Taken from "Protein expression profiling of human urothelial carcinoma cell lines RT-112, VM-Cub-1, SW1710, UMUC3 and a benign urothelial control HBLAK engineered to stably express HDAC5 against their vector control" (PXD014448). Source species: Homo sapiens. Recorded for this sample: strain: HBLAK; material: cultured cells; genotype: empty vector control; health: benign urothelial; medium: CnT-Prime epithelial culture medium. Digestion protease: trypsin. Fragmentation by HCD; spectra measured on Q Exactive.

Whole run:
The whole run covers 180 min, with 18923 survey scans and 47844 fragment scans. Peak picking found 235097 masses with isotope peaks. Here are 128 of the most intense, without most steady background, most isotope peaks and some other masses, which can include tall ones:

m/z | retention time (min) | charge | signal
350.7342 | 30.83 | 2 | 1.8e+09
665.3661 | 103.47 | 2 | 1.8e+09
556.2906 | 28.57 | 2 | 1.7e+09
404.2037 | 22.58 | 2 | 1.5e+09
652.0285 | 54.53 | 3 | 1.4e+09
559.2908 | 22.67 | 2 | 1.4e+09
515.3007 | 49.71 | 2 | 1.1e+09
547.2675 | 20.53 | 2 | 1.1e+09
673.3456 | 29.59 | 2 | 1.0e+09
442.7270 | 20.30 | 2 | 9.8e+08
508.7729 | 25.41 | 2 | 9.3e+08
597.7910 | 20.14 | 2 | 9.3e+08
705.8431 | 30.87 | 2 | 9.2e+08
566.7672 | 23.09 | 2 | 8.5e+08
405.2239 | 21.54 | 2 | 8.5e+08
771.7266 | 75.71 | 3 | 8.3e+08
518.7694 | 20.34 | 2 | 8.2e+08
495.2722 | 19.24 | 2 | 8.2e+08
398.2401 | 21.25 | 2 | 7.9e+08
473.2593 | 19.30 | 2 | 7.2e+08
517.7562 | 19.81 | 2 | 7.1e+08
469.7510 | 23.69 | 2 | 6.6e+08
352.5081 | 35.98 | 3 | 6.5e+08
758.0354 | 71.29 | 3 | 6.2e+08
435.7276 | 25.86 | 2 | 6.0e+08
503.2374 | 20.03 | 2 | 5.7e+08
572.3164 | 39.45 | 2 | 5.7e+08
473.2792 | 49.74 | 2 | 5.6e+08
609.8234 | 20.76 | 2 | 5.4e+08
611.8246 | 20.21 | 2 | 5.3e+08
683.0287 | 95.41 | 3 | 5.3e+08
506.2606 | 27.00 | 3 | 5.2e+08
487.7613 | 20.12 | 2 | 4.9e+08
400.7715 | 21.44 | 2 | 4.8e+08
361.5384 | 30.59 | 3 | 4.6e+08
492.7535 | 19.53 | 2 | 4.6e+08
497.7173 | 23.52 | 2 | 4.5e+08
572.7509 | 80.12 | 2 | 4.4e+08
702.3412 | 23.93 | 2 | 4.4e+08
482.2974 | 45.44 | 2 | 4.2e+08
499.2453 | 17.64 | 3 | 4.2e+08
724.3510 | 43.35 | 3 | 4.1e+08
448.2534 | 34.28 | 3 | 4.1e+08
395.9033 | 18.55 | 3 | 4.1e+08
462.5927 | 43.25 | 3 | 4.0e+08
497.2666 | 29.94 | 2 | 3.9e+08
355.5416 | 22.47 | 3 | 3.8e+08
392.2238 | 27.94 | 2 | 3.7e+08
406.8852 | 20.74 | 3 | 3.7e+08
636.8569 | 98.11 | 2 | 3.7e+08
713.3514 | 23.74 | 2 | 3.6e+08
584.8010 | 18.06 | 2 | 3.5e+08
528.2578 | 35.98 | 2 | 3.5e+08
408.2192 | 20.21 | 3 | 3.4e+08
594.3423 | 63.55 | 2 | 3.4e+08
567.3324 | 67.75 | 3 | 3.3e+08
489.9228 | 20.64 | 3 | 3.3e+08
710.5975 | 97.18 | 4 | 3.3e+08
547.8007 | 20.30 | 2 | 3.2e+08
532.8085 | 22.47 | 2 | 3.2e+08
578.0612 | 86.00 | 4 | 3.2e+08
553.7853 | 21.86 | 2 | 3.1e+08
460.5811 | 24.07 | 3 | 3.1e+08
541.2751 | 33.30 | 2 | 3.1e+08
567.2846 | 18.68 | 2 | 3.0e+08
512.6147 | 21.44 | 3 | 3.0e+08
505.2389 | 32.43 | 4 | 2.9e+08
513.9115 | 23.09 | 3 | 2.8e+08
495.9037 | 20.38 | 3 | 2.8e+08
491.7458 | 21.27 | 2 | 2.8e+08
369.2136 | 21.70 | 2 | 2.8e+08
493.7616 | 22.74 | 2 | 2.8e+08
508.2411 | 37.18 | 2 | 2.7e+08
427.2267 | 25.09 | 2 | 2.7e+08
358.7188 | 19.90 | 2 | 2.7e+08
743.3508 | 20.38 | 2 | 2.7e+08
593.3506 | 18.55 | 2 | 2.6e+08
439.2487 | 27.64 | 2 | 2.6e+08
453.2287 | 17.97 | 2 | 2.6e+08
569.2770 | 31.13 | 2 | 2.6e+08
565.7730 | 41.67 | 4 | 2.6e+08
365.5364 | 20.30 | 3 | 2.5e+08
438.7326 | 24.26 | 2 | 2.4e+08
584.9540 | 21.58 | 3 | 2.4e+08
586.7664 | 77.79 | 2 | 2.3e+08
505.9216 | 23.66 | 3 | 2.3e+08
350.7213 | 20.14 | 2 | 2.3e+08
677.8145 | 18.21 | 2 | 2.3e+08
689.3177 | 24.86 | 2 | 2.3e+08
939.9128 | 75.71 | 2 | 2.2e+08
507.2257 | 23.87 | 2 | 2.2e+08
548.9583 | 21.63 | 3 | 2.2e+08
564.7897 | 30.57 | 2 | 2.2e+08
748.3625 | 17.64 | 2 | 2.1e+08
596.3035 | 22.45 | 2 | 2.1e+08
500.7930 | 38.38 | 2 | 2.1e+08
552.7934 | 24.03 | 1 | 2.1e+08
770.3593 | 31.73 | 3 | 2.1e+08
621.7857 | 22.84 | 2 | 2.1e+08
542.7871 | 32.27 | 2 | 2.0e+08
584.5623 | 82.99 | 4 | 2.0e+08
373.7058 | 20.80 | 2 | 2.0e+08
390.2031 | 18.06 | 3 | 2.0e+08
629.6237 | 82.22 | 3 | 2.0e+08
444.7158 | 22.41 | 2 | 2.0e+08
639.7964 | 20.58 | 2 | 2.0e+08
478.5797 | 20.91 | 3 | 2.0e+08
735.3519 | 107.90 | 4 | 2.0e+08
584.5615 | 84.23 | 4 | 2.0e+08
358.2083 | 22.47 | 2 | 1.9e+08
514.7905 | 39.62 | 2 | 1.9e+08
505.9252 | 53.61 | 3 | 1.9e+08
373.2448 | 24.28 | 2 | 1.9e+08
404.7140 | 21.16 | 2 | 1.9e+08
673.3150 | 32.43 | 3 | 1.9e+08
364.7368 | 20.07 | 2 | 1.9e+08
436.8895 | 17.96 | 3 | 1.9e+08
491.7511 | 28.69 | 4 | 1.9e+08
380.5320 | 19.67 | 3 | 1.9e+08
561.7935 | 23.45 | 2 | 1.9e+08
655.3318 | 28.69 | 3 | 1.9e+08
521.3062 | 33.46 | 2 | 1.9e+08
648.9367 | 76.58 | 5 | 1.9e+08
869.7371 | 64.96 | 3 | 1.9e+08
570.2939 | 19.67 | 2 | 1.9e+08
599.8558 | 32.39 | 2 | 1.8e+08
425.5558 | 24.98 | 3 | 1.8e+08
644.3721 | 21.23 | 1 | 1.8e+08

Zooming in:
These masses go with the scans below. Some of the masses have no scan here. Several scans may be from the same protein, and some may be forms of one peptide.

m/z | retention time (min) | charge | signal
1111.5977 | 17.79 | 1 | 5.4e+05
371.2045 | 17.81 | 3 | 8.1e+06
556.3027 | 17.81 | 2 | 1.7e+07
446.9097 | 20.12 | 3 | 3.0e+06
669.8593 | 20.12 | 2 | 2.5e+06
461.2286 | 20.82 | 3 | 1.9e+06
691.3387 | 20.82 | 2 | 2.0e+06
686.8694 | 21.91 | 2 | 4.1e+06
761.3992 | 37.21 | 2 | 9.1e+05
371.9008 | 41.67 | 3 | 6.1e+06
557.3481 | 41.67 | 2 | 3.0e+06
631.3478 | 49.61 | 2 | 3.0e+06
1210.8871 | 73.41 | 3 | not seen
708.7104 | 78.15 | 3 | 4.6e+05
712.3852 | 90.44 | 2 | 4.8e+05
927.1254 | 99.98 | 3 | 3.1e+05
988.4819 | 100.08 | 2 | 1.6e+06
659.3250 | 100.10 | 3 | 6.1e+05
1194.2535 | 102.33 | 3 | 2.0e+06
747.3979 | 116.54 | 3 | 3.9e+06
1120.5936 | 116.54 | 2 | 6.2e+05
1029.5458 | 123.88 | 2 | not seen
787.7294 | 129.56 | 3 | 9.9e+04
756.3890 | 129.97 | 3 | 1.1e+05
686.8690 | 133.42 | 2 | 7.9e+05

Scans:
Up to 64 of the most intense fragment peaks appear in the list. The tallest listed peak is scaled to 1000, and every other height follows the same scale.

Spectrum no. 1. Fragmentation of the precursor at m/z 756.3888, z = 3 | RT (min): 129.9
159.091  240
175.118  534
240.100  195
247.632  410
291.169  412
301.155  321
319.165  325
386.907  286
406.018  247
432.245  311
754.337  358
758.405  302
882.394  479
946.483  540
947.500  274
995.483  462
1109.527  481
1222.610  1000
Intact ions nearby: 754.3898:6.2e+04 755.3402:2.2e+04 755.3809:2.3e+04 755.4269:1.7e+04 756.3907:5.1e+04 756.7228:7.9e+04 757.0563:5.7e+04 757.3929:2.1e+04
What each peak is:
  175.118 y1+
  754.337 y6+
  882.394 y7+
  995.483 y8+
  1109.527 y9+
  1222.610 y10+
  319.165 b2+
  432.245 b3+
  946.483 b8+
  301.155 b2-H2O+
  291.169 a2+
Match: (ac)-IYLTADNLVLNLQDESFTR
Assignment confidence: medium, 75%
From: Prohibitin-2 (PHB2, Q99623), if the peptide is right

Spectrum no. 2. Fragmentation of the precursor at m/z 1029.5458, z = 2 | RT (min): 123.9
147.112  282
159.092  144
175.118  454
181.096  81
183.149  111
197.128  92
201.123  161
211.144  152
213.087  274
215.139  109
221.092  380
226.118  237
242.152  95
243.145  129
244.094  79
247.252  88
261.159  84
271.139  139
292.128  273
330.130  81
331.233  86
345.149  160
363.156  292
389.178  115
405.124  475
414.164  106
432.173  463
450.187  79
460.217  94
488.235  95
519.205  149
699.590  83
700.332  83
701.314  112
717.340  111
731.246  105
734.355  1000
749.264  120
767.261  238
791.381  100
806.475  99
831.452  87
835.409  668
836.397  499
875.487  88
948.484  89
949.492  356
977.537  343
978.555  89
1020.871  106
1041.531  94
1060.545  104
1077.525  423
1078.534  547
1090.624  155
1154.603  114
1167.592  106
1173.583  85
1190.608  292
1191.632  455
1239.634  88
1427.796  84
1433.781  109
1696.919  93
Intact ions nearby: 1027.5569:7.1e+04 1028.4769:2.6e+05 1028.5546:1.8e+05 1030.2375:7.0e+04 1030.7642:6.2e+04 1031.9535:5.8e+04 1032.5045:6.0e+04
What each peak is:
  147.112 y1+
  331.233 y3+
  806.475 y7+
  977.537 y9+
  1090.624 y10+
  221.092 b2+
  292.128 b3+
Match: YGAFSVTEILGNFNTLALK
Assignment confidence: fairly high, 90%
From: Zinc finger protein 618 (ZNF618, Q5T7W0)

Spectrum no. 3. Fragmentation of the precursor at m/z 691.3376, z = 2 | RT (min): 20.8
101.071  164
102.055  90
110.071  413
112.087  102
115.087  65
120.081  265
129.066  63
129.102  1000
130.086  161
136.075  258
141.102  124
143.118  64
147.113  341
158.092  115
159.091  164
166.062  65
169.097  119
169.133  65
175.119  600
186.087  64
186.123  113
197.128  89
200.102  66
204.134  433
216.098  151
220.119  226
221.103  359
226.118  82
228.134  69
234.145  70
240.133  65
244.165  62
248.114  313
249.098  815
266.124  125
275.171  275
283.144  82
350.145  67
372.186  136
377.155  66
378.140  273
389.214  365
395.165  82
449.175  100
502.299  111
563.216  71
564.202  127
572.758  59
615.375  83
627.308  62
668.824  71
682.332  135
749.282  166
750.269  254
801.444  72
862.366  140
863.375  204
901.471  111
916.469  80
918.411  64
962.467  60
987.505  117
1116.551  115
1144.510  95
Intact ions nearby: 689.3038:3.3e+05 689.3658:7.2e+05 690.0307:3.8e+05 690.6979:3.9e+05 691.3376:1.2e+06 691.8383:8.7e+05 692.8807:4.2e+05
What each peak is:
  147.113 y1+
  204.134 y2+
  275.171 y3+
  389.214 y4+
  502.299 y5+
  615.375 y6+
  801.444 y8+
  916.469 y9+
  987.505 y10+
  1116.551 y11+
  627.308 y12++
  266.124 b2+
  395.165 b3+
  129.102 y1-H2O+
  130.086 y1-NH3+
  186.123 y2-H2O+
  372.186 y4-NH3+
  248.114 b2-H2O+
  249.098 b2-NH3+
  377.155 b3-H2O+
  378.140 b3-NH3+
  449.175 b4-NH3+
  563.216 b5-H2O+
  564.202 b5-NH3+
  749.282 b7-H2O+
  750.269 b7-NH3+
  862.366 b8-H2O+
  101.071 a1+
  682.332 precursor-H2O++
  129.066 int AG
  158.092 int NA-CO
  186.087 int NA
  228.134 int IN
  102.055 Imm-E
  110.071 Imm-H
Match: QHEADADLINAGK
Assignment confidence: high, 99%
From: Succinyl-CoA:3-ketoacid coenzyme A transferase 1, mitochondrial (OXCT1, P55809)

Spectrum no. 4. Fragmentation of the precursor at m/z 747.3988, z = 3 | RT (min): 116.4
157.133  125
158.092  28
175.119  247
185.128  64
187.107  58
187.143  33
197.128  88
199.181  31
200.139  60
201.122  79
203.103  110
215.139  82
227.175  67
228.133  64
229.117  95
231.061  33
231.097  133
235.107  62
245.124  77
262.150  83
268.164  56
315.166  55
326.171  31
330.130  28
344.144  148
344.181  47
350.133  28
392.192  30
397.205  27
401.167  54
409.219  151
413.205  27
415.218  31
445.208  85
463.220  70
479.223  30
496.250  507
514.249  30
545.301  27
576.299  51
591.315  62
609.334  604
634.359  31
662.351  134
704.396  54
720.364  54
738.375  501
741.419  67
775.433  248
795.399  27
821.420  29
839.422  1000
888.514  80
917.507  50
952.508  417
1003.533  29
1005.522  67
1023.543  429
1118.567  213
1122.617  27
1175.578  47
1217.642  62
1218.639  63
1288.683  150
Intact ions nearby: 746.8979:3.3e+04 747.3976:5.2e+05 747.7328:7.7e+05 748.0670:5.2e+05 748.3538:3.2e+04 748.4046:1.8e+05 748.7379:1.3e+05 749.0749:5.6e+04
What each peak is:
  175.119 y1+
  262.150 y2+
  409.219 y3+
  496.250 y4+
  609.334 y5+
  738.375 y6+
  839.422 y7+
  952.508 y8+
  1023.543 y9+
  1122.617 y10+
  200.139 b2+
  315.166 b3+
  662.351 b6+
  775.433 b7+
  888.514 b8+
  1003.533 b9+
  1118.567 b10+
  1217.642 b11+
  1288.683 b12+
  158.092 y1-NH3+
  245.124 y2-NH3+
  392.192 y3-NH3+
  479.223 y4-NH3+
  720.364 y6-H2O+
  821.420 y7-H2O+
  445.208 b4-NH3+
  157.133 int AI-CO
  185.128 int AI
  187.143 int IT-CO
  197.128 int IT-H2O
  199.181 int LI-CO
  201.122 int SL
  203.103 int TE-CO
  215.139 int IT
  227.175 int LI
  229.117 int LD
  231.061 int DD
  231.097 int TE
  235.107 int FS
  326.171 int ITE-H2O
  330.130 int DDV
  344.144 int LDD
  344.181 int ITE
  350.133 int DFS
  401.167 int DDVA
  415.218 int AITE
  463.220 int DFSL
  1218.639 b11+ 13C
Match: AKDFSLILDDVAITELSFSR
Assignment confidence: high, 99%
From: Prohibitin-2 (PHB2, Q99623)

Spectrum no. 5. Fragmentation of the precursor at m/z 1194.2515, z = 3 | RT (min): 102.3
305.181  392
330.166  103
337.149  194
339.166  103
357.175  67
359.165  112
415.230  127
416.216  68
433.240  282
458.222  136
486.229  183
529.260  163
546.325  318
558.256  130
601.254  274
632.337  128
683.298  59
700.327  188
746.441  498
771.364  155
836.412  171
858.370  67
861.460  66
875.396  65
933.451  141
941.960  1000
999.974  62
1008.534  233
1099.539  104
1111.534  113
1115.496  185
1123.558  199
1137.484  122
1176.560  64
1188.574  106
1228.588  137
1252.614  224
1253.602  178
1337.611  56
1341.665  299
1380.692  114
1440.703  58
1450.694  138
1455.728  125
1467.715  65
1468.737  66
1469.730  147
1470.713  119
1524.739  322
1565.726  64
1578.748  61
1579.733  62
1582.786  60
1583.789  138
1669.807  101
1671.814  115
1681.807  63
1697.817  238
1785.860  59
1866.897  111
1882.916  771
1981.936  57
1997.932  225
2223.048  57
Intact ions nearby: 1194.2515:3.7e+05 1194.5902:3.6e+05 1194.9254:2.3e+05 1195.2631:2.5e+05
What each peak is:
  305.181 y3+
  433.240 y4+
  546.325 y5+
  746.441 y7+
  861.460 y8+
  1008.534 y9+
  1123.558 y10+
  1252.614 y11+
  1380.692 y12+
  1467.715 y13+
  1524.739 y14+
  1671.814 y15+
  836.412 y15++
  1785.860 y16+
  1882.916 y17+
  941.960 y17++
  1997.932 y18+
  1440.703 y26++
  486.229 b4+
  601.254 b5+
  700.327 b6+
  771.364 b7+
  1115.496 b10+
  558.256 b10++
  1228.588 b11+
  1341.665 b12+
  1469.730 b13+
  1582.786 b14+
  1697.817 b15+
  1681.807 b30++
  415.230 y4-H2O+
  416.216 y4-NH3+
  1450.694 y13-NH3+
  933.451 y17-NH3++
  1111.534 y20-NH3++
  683.298 b6-NH3+
  1565.726 b28-NH3++
  330.166 int TDL
  357.175 int QID
  458.222 int KDDV
  1583.789 b14+ 13C
Match: NQKDDVAQTDLLQIDPNFGSKEDFDSLLQSAK selected as M+1
Assignment confidence: fairly high, 90%
From: Amino acid transporter heavy chain SLC3A2 (SLC3A2, P08195)

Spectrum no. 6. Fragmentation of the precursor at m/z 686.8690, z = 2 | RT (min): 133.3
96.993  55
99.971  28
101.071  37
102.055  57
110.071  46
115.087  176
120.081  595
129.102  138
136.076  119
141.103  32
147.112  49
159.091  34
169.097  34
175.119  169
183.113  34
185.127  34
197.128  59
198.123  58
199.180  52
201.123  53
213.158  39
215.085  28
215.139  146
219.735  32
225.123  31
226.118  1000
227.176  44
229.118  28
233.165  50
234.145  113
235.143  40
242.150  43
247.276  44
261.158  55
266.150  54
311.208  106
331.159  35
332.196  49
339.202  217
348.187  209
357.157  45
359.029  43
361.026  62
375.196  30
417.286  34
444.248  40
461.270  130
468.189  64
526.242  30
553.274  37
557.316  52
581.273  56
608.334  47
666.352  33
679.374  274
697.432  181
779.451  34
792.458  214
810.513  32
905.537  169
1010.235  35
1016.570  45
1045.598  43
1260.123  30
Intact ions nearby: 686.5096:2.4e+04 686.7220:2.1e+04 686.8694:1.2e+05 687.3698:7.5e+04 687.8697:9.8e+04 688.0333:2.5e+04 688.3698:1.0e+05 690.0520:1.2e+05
What each peak is:
  147.112 y1+
  234.145 y2+
  348.187 y3+
  461.270 y4+
  608.334 y5+
  679.374 y6+
  792.458 y7+
  905.537 y8+
  1016.570 y9+
  557.316 y10++
  357.157 b3+
  468.189 b4+
  581.273 b5+
  129.102 y1-H2O+
  331.159 y3-NH3+
  444.248 y4-NH3+
  553.274 a5+
  332.196 int IAF
  120.081 Imm-F
Match: C(cam)VPQ(-nh3)IIAFLNSK
Assignment confidence: fairly high, 90%
From: E3 UFM1-protein ligase 1 (UFL1, O94874)

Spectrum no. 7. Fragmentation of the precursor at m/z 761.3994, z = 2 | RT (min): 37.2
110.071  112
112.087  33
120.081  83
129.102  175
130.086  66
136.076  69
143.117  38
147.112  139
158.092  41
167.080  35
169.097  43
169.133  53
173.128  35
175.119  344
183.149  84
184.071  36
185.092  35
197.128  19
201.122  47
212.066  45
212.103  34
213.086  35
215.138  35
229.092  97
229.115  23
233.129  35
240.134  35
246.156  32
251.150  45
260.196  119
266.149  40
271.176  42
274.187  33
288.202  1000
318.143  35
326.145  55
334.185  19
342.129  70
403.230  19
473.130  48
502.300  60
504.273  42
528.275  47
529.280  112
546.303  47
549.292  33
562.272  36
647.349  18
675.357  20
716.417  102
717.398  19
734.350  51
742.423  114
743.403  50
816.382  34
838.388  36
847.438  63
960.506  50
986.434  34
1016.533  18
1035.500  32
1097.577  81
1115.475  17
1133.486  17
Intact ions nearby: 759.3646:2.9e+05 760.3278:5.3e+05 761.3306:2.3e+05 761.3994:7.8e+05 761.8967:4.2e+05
What each peak is:
  147.112 y1+
  260.196 y2+
  504.273 y4+
  734.350 y6+
  847.438 y7+
  960.506 y8+
  1097.577 y9+
  549.292 y9++
  647.349 y11++
  229.092 b2+
  326.145 b3+
  562.272 b5+
  675.357 b6+
  129.102 y1-H2O+
  130.086 y1-NH3+
  212.066 b2-NH3+
  334.185 int PVH
  110.071 Imm-H
Match: NNPVHLITEEDLK
Assignment confidence: high, 99%
From: E3 UFM1-protein ligase 1 (UFL1, O94874)

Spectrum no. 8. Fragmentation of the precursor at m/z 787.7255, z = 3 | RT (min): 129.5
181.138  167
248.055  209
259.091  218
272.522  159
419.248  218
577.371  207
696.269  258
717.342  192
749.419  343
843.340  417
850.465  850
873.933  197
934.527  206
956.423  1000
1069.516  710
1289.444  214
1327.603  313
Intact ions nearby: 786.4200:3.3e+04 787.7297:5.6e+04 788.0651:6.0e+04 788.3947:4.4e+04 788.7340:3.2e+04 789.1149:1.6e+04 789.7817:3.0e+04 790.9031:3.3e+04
What each peak is:
  577.371 y5+
  749.419 y7+
  850.465 y8+
  696.269 b6+
  843.340 b7+
  956.423 b8+
  1069.516 b9+
  1327.603 b11+
  259.091 int EE
Match: EFN(-nh3)GQHFILEEAITGDFALVK
Assignment confidence: very low, 20%
Also possible: EFNGQ(-nh3)HFILEEAITGDFALVK [very low, 15%]
These differ only in where the modification sits.
From: Succinyl-CoA:3-ketoacid coenzyme A transferase 1, mitochondrial (OXCT1, P55809), if the peptide is right

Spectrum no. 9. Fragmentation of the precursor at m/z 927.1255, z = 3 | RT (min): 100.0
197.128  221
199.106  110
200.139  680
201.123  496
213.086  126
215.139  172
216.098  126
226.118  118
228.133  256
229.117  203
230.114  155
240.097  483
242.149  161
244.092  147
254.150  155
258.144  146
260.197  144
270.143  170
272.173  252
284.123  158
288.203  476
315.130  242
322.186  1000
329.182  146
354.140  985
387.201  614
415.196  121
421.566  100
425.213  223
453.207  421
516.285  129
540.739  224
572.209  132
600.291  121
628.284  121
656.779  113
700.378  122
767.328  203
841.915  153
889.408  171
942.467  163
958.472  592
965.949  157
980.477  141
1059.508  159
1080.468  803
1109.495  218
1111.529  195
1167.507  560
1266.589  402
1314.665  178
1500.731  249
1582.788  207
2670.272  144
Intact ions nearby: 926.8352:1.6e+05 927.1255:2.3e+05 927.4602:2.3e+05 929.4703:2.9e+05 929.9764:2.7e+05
What each peak is:
  600.291 y5+
  958.472 y9+
  1314.665 y13+
  1500.731 y15+
  240.097 b2-NH3+
  354.140 b3-NH3+
  453.207 b4-NH3+
  767.328 b7-NH3+
  242.149 int AVA
  244.092 int GEG
  258.144 int GLS
  315.130 int DQA
Match: QQNVDQAVATLQ(-nh3)GEGLSVTGTVC(cam)HVGK
Assignment confidence: very low, 15%
Also possible: QQNVDQ(-nh3)AVATLQGEGLSVTGTVC(cam)HVGK [very low, 10%]; QQN(-nh3)VDQAVATLQGEGLSVTGTVC(cam)HVGK [very low, 5%]
These differ only in where the modification sits.
From: Dehydrogenase/reductase SDR family member 4 (DHRS4, Q9BTZ2) (or a close relative), if the peptide is right

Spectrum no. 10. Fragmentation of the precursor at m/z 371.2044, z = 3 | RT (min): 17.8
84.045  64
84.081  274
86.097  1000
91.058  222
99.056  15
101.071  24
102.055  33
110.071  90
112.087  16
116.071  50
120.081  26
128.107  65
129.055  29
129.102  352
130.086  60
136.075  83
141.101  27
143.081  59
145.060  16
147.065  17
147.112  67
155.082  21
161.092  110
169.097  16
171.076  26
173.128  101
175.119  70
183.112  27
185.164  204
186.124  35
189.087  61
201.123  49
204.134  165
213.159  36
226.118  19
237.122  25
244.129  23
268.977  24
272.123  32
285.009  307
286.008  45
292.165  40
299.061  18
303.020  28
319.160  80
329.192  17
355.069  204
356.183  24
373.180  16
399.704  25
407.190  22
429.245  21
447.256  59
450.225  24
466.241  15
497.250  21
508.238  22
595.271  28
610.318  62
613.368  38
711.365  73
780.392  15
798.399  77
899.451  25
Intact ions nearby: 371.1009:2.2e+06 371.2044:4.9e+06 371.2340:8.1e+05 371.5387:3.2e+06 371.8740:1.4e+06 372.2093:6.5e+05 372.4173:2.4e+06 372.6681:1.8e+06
What each peak is:
  147.112 y1+
  204.134 y2+
  319.160 y3+
  447.256 y4+
  610.318 y5+
  711.365 y6+
  356.183 y6++
  798.399 y7+
  399.704 y7++
  899.451 y8+
  450.225 y8++
  213.159 b2+
  129.102 y1-H2O+
  130.086 y1-NH3+
  186.124 y2-H2O+
  429.245 y4-H2O+
  780.392 y7-H2O+
  185.164 a2+
  161.092 int TS-CO
  171.076 int TS-H2O
  173.128 int VT-CO
  183.112 int VT-H2O
  189.087 int TS
  201.123 int VT
  244.129 int KD
  292.165 int YK
  407.190 int YKD
  508.238 int TYKD
  84.081 Imm-K-NH3
  86.097 Imm-L/I
  136.075 Imm-Y
Match: IVTSTYKDGK
Assignment confidence: high, 99%
From: Cathepsin Z (CTSZ, Q9UBR2)

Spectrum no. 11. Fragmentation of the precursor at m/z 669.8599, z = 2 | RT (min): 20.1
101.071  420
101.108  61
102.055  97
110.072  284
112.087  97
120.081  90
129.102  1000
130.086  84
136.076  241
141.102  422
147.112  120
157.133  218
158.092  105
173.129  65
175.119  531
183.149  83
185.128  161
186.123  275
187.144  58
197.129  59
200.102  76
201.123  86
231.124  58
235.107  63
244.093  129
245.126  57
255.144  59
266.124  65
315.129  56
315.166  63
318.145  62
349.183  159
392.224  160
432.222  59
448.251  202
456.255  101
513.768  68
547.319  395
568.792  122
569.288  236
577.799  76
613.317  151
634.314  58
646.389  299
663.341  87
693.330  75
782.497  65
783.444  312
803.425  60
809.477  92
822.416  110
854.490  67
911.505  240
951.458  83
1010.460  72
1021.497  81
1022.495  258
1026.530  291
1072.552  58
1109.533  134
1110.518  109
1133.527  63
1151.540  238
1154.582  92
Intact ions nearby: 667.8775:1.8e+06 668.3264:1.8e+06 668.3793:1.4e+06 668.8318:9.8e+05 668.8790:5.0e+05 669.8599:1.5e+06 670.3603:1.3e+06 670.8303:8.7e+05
What each peak is:
  175.119 y1+
  349.183 y3+
  448.251 y4+
  547.319 y5+
  646.389 y6+
  783.444 y7+
  392.224 y7++
  854.490 y8+
  911.505 y9+
  456.255 y9++
  1026.530 y10+
  513.768 y10++
  1154.582 y11+
  577.799 y11++
  613.317 y12++
  185.128 b2+
  693.330 b7+
  158.092 y1-NH3+
  245.126 y2-NH3+
  568.792 y11-H2O++
  569.288 y11-NH3++
  157.133 a2+
  200.102 int AQ
  244.093 int QD
  266.124 int GAH
  315.129 int AQD
  101.071 Imm-Q
  110.072 Imm-H
  112.087 Imm-R-NH3
Match: LAQDGAHVVVSSR
Assignment confidence: high, 99%
From: Dehydrogenase/reductase SDR family member 4 (DHRS4, Q9BTZ2)

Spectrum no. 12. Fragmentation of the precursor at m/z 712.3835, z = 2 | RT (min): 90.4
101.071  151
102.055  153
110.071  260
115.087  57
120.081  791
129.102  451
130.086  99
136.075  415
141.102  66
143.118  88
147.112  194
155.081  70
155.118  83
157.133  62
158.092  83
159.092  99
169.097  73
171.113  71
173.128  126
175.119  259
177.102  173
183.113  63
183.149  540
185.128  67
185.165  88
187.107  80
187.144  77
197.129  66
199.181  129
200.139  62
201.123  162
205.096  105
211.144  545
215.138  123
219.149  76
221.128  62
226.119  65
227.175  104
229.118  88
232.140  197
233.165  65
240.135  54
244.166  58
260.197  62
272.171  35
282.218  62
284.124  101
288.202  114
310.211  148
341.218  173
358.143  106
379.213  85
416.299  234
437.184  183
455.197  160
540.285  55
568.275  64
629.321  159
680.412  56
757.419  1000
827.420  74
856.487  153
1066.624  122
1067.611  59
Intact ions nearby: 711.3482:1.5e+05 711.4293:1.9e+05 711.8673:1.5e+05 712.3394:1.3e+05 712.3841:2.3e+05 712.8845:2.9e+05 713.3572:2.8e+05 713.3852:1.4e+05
What each peak is:
  147.112 y1+
  416.299 y3+
  757.419 y6+
  379.213 y6++
  856.487 y7+
  1066.624 y9+
  358.143 b3+
  455.197 b4+
  568.275 b5+
  129.102 y1-H2O+
  130.086 y1-NH3+
  437.184 b4-H2O+
  540.285 a5+
  310.211 int PLV
  102.055 Imm-E
Match: C(pyrocam)LTPLVPEDLRK
Assignment confidence: medium, 70%
From: Double-strand-break repair protein rad21 homolog (RAD21, O60216), if the peptide is right

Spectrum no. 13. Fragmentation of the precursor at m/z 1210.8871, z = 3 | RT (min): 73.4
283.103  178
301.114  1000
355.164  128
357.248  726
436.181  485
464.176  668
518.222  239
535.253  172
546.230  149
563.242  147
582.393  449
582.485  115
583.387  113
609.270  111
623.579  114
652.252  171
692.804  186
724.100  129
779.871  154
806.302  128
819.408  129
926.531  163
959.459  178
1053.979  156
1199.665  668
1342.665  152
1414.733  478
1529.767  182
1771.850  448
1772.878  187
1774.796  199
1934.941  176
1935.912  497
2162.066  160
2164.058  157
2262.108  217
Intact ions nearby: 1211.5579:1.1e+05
What each peak is: none
Match: none found

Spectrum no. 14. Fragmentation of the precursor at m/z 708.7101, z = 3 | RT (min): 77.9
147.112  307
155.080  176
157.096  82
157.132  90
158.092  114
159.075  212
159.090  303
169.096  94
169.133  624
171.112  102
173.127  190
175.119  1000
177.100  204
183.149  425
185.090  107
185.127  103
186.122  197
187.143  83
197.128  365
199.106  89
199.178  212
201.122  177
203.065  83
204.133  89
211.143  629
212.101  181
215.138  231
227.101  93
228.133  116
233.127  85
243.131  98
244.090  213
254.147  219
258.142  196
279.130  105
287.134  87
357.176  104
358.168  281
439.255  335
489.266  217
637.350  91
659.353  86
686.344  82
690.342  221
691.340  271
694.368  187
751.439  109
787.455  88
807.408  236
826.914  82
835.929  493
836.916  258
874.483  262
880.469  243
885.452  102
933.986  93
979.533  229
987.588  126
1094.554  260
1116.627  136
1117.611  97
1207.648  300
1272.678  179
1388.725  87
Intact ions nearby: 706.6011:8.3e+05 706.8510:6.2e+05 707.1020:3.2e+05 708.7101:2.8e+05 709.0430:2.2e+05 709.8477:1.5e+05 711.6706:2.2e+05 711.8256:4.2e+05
What each peak is:
  175.119 y1+
  659.353 y5+
  787.455 y6+
  874.483 y7+
  987.588 y8+
  1116.627 y9+
  1272.678 y11+
  694.368 y12++
  807.408 y14++
  835.929 y15++
  885.452 y16++
  933.986 y17++
  258.142 b3+
  158.092 y1-NH3+
  826.914 y15-H2O++
  254.147 int PVG
Match: SGLPVGPEN(deam)GVELSKEELIR
Assignment confidence: medium, 70%
From: Signal recognition particle receptor subunit alpha (SRPRA, P08240), if the peptide is right

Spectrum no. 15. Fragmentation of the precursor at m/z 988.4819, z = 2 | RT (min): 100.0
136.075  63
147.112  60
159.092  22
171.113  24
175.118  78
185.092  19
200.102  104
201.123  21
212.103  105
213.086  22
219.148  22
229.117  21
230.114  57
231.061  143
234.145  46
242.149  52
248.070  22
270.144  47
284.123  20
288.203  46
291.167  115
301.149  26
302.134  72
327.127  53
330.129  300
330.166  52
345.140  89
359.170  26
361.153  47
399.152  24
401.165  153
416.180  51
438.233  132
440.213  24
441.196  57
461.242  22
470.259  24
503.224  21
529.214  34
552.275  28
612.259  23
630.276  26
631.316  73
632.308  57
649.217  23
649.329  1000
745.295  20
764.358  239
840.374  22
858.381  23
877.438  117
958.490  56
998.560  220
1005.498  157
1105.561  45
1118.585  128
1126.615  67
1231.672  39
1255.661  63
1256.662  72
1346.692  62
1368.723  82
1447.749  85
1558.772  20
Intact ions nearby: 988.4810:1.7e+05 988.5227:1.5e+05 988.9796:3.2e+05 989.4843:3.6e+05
What each peak is:
  147.112 y1+
  234.145 y2+
  291.167 y3+
  438.233 y4+
  552.275 y5+
  649.329 y6+
  764.358 y7+
  877.438 y8+
  1005.498 y9+
  1118.585 y10+
  1231.672 y11+
  1346.692 y12+
  1447.749 y13+
  231.061 b2+
  330.129 b3+
  401.165 b4+
  630.276 b6+
  745.295 b7+
  858.381 b8+
  631.316 y6-H2O+
  632.308 y6-NH3+
  1558.772 y14-NH3+
  612.259 b6-H2O+
  840.374 b8-H2O+
  302.134 a3+
  171.113 int VA
  185.092 int DP-CO
  200.102 int AQ
  201.123 int DL-CO
  212.103 int PN
  213.086 int DP
  229.117 int DL
  230.114 int QT
  242.149 int LQ
  301.149 int AQT
  327.127 int DPN
  330.166 int TDL
  345.140 int QTD
  359.170 int PNF
  416.180 int AQTD
  440.213 int IDPN
  470.259 int DLLQ
  503.224 int PNFGS
Match: DDVAQTDLLQIDPNFGSK
Assignment confidence: high, 99%
From: Amino acid transporter heavy chain SLC3A2 (SLC3A2, P08195)

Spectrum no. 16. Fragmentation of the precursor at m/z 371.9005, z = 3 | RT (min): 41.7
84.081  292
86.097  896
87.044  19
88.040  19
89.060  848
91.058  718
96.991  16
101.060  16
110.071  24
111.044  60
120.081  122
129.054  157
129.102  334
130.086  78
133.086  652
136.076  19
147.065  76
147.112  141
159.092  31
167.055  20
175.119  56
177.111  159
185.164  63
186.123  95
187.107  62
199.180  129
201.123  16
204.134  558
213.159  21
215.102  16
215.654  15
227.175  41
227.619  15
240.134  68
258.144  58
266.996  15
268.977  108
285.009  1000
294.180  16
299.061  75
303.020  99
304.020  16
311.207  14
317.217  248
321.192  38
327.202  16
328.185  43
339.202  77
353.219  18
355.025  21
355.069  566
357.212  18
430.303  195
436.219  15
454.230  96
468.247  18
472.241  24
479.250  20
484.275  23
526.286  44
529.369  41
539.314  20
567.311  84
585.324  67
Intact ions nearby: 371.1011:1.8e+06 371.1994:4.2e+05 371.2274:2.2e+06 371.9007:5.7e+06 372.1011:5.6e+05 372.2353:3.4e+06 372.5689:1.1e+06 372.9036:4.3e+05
What each peak is:
  147.112 y1+
  204.134 y2+
  317.217 y3+
  430.303 y4+
  215.654 y4++
  529.369 y5+
  258.144 b2+
  357.212 b3+
  472.241 b4+
  585.324 b5+
  129.102 y1-H2O+
  130.086 y1-NH3+
  186.123 y2-H2O+
  187.107 y2-NH3+
  240.134 b2-H2O+
  339.202 b3-H2O+
  454.230 b4-H2O+
  227.619 b4-H2O++
  567.311 b5-H2O+
  328.185 int VDL
  84.081 Imm-K-NH3
  86.097 Imm-L/I
  88.040 Imm-D
Match: EKVDLVLLGK
Assignment confidence: high, 99%
From: Electron transfer flavoprotein subunit beta (ETFB, P38117)

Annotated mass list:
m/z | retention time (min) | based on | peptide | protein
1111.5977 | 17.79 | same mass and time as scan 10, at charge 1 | IVTSTYKDGK | CTSZ
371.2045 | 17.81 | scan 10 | IVTSTYKDGK | CTSZ
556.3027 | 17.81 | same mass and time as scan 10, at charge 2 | IVTSTYKDGK | CTSZ
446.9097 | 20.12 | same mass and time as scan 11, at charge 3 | LAQDGAHVVVSSR | DHRS4
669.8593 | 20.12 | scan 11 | LAQDGAHVVVSSR | DHRS4
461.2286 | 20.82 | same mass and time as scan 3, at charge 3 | QHEADADLINAGK | OXCT1
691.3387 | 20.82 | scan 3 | QHEADADLINAGK | OXCT1
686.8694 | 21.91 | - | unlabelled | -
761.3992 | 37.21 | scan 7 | NNPVHLITEEDLK | UFL1
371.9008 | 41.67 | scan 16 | EKVDLVLLGK | ETFB
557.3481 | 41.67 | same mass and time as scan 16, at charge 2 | EKVDLVLLGK | ETFB
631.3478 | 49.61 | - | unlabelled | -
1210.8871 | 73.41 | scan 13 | unlabelled | -
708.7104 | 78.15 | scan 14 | SGLPVGPEN(deam)GVELSKEELIR (uncertain) | SRPRA, if the peptide is right
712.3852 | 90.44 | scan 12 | C(pyrocam)LTPLVPEDLRK (uncertain) | RAD21, if the peptide is right
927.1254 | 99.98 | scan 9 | QQNVDQAVATLQ(-nh3)GEGLSVTGTVC(cam)HVGK (only a guess) | DHRS4 (or a close relative), if the peptide is right
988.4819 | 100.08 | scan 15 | DDVAQTDLLQIDPNFGSK | SLC3A2
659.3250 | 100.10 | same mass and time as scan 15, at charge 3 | DDVAQTDLLQIDPNFGSK | SLC3A2
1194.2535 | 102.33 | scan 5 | NQKDDVAQTDLLQIDPNFGSKEDFDSLLQSAK selected as M+1 | SLC3A2
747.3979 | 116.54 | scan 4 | AKDFSLILDDVAITELSFSR | PHB2
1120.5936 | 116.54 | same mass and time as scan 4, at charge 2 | AKDFSLILDDVAITELSFSR | PHB2
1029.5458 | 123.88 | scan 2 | YGAFSVTEILGNFNTLALK | ZNF618
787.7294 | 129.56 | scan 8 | EFN(-nh3)GQHFILEEAITGDFALVK (only a guess) | OXCT1, if the peptide is right
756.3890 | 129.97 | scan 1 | (ac)-IYLTADNLVLNLQDESFTR (uncertain) | PHB2, if the peptide is right
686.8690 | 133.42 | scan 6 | C(cam)VPQ(-nh3)IIAFLNSK | UFL1

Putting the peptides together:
- Scans 5 and 15: 2 peptides of Amino acid transporter heavy chain SLC3A2 (SLC3A2, P08195). These scans cover residues 267-298 of its 630 residues.
- Scans 6 and 7: 2 peptides of E3 UFM1-protein ligase 1 (UFL1, O94874). These scans cover residues 390-402 and 708-719 of its 794 residues.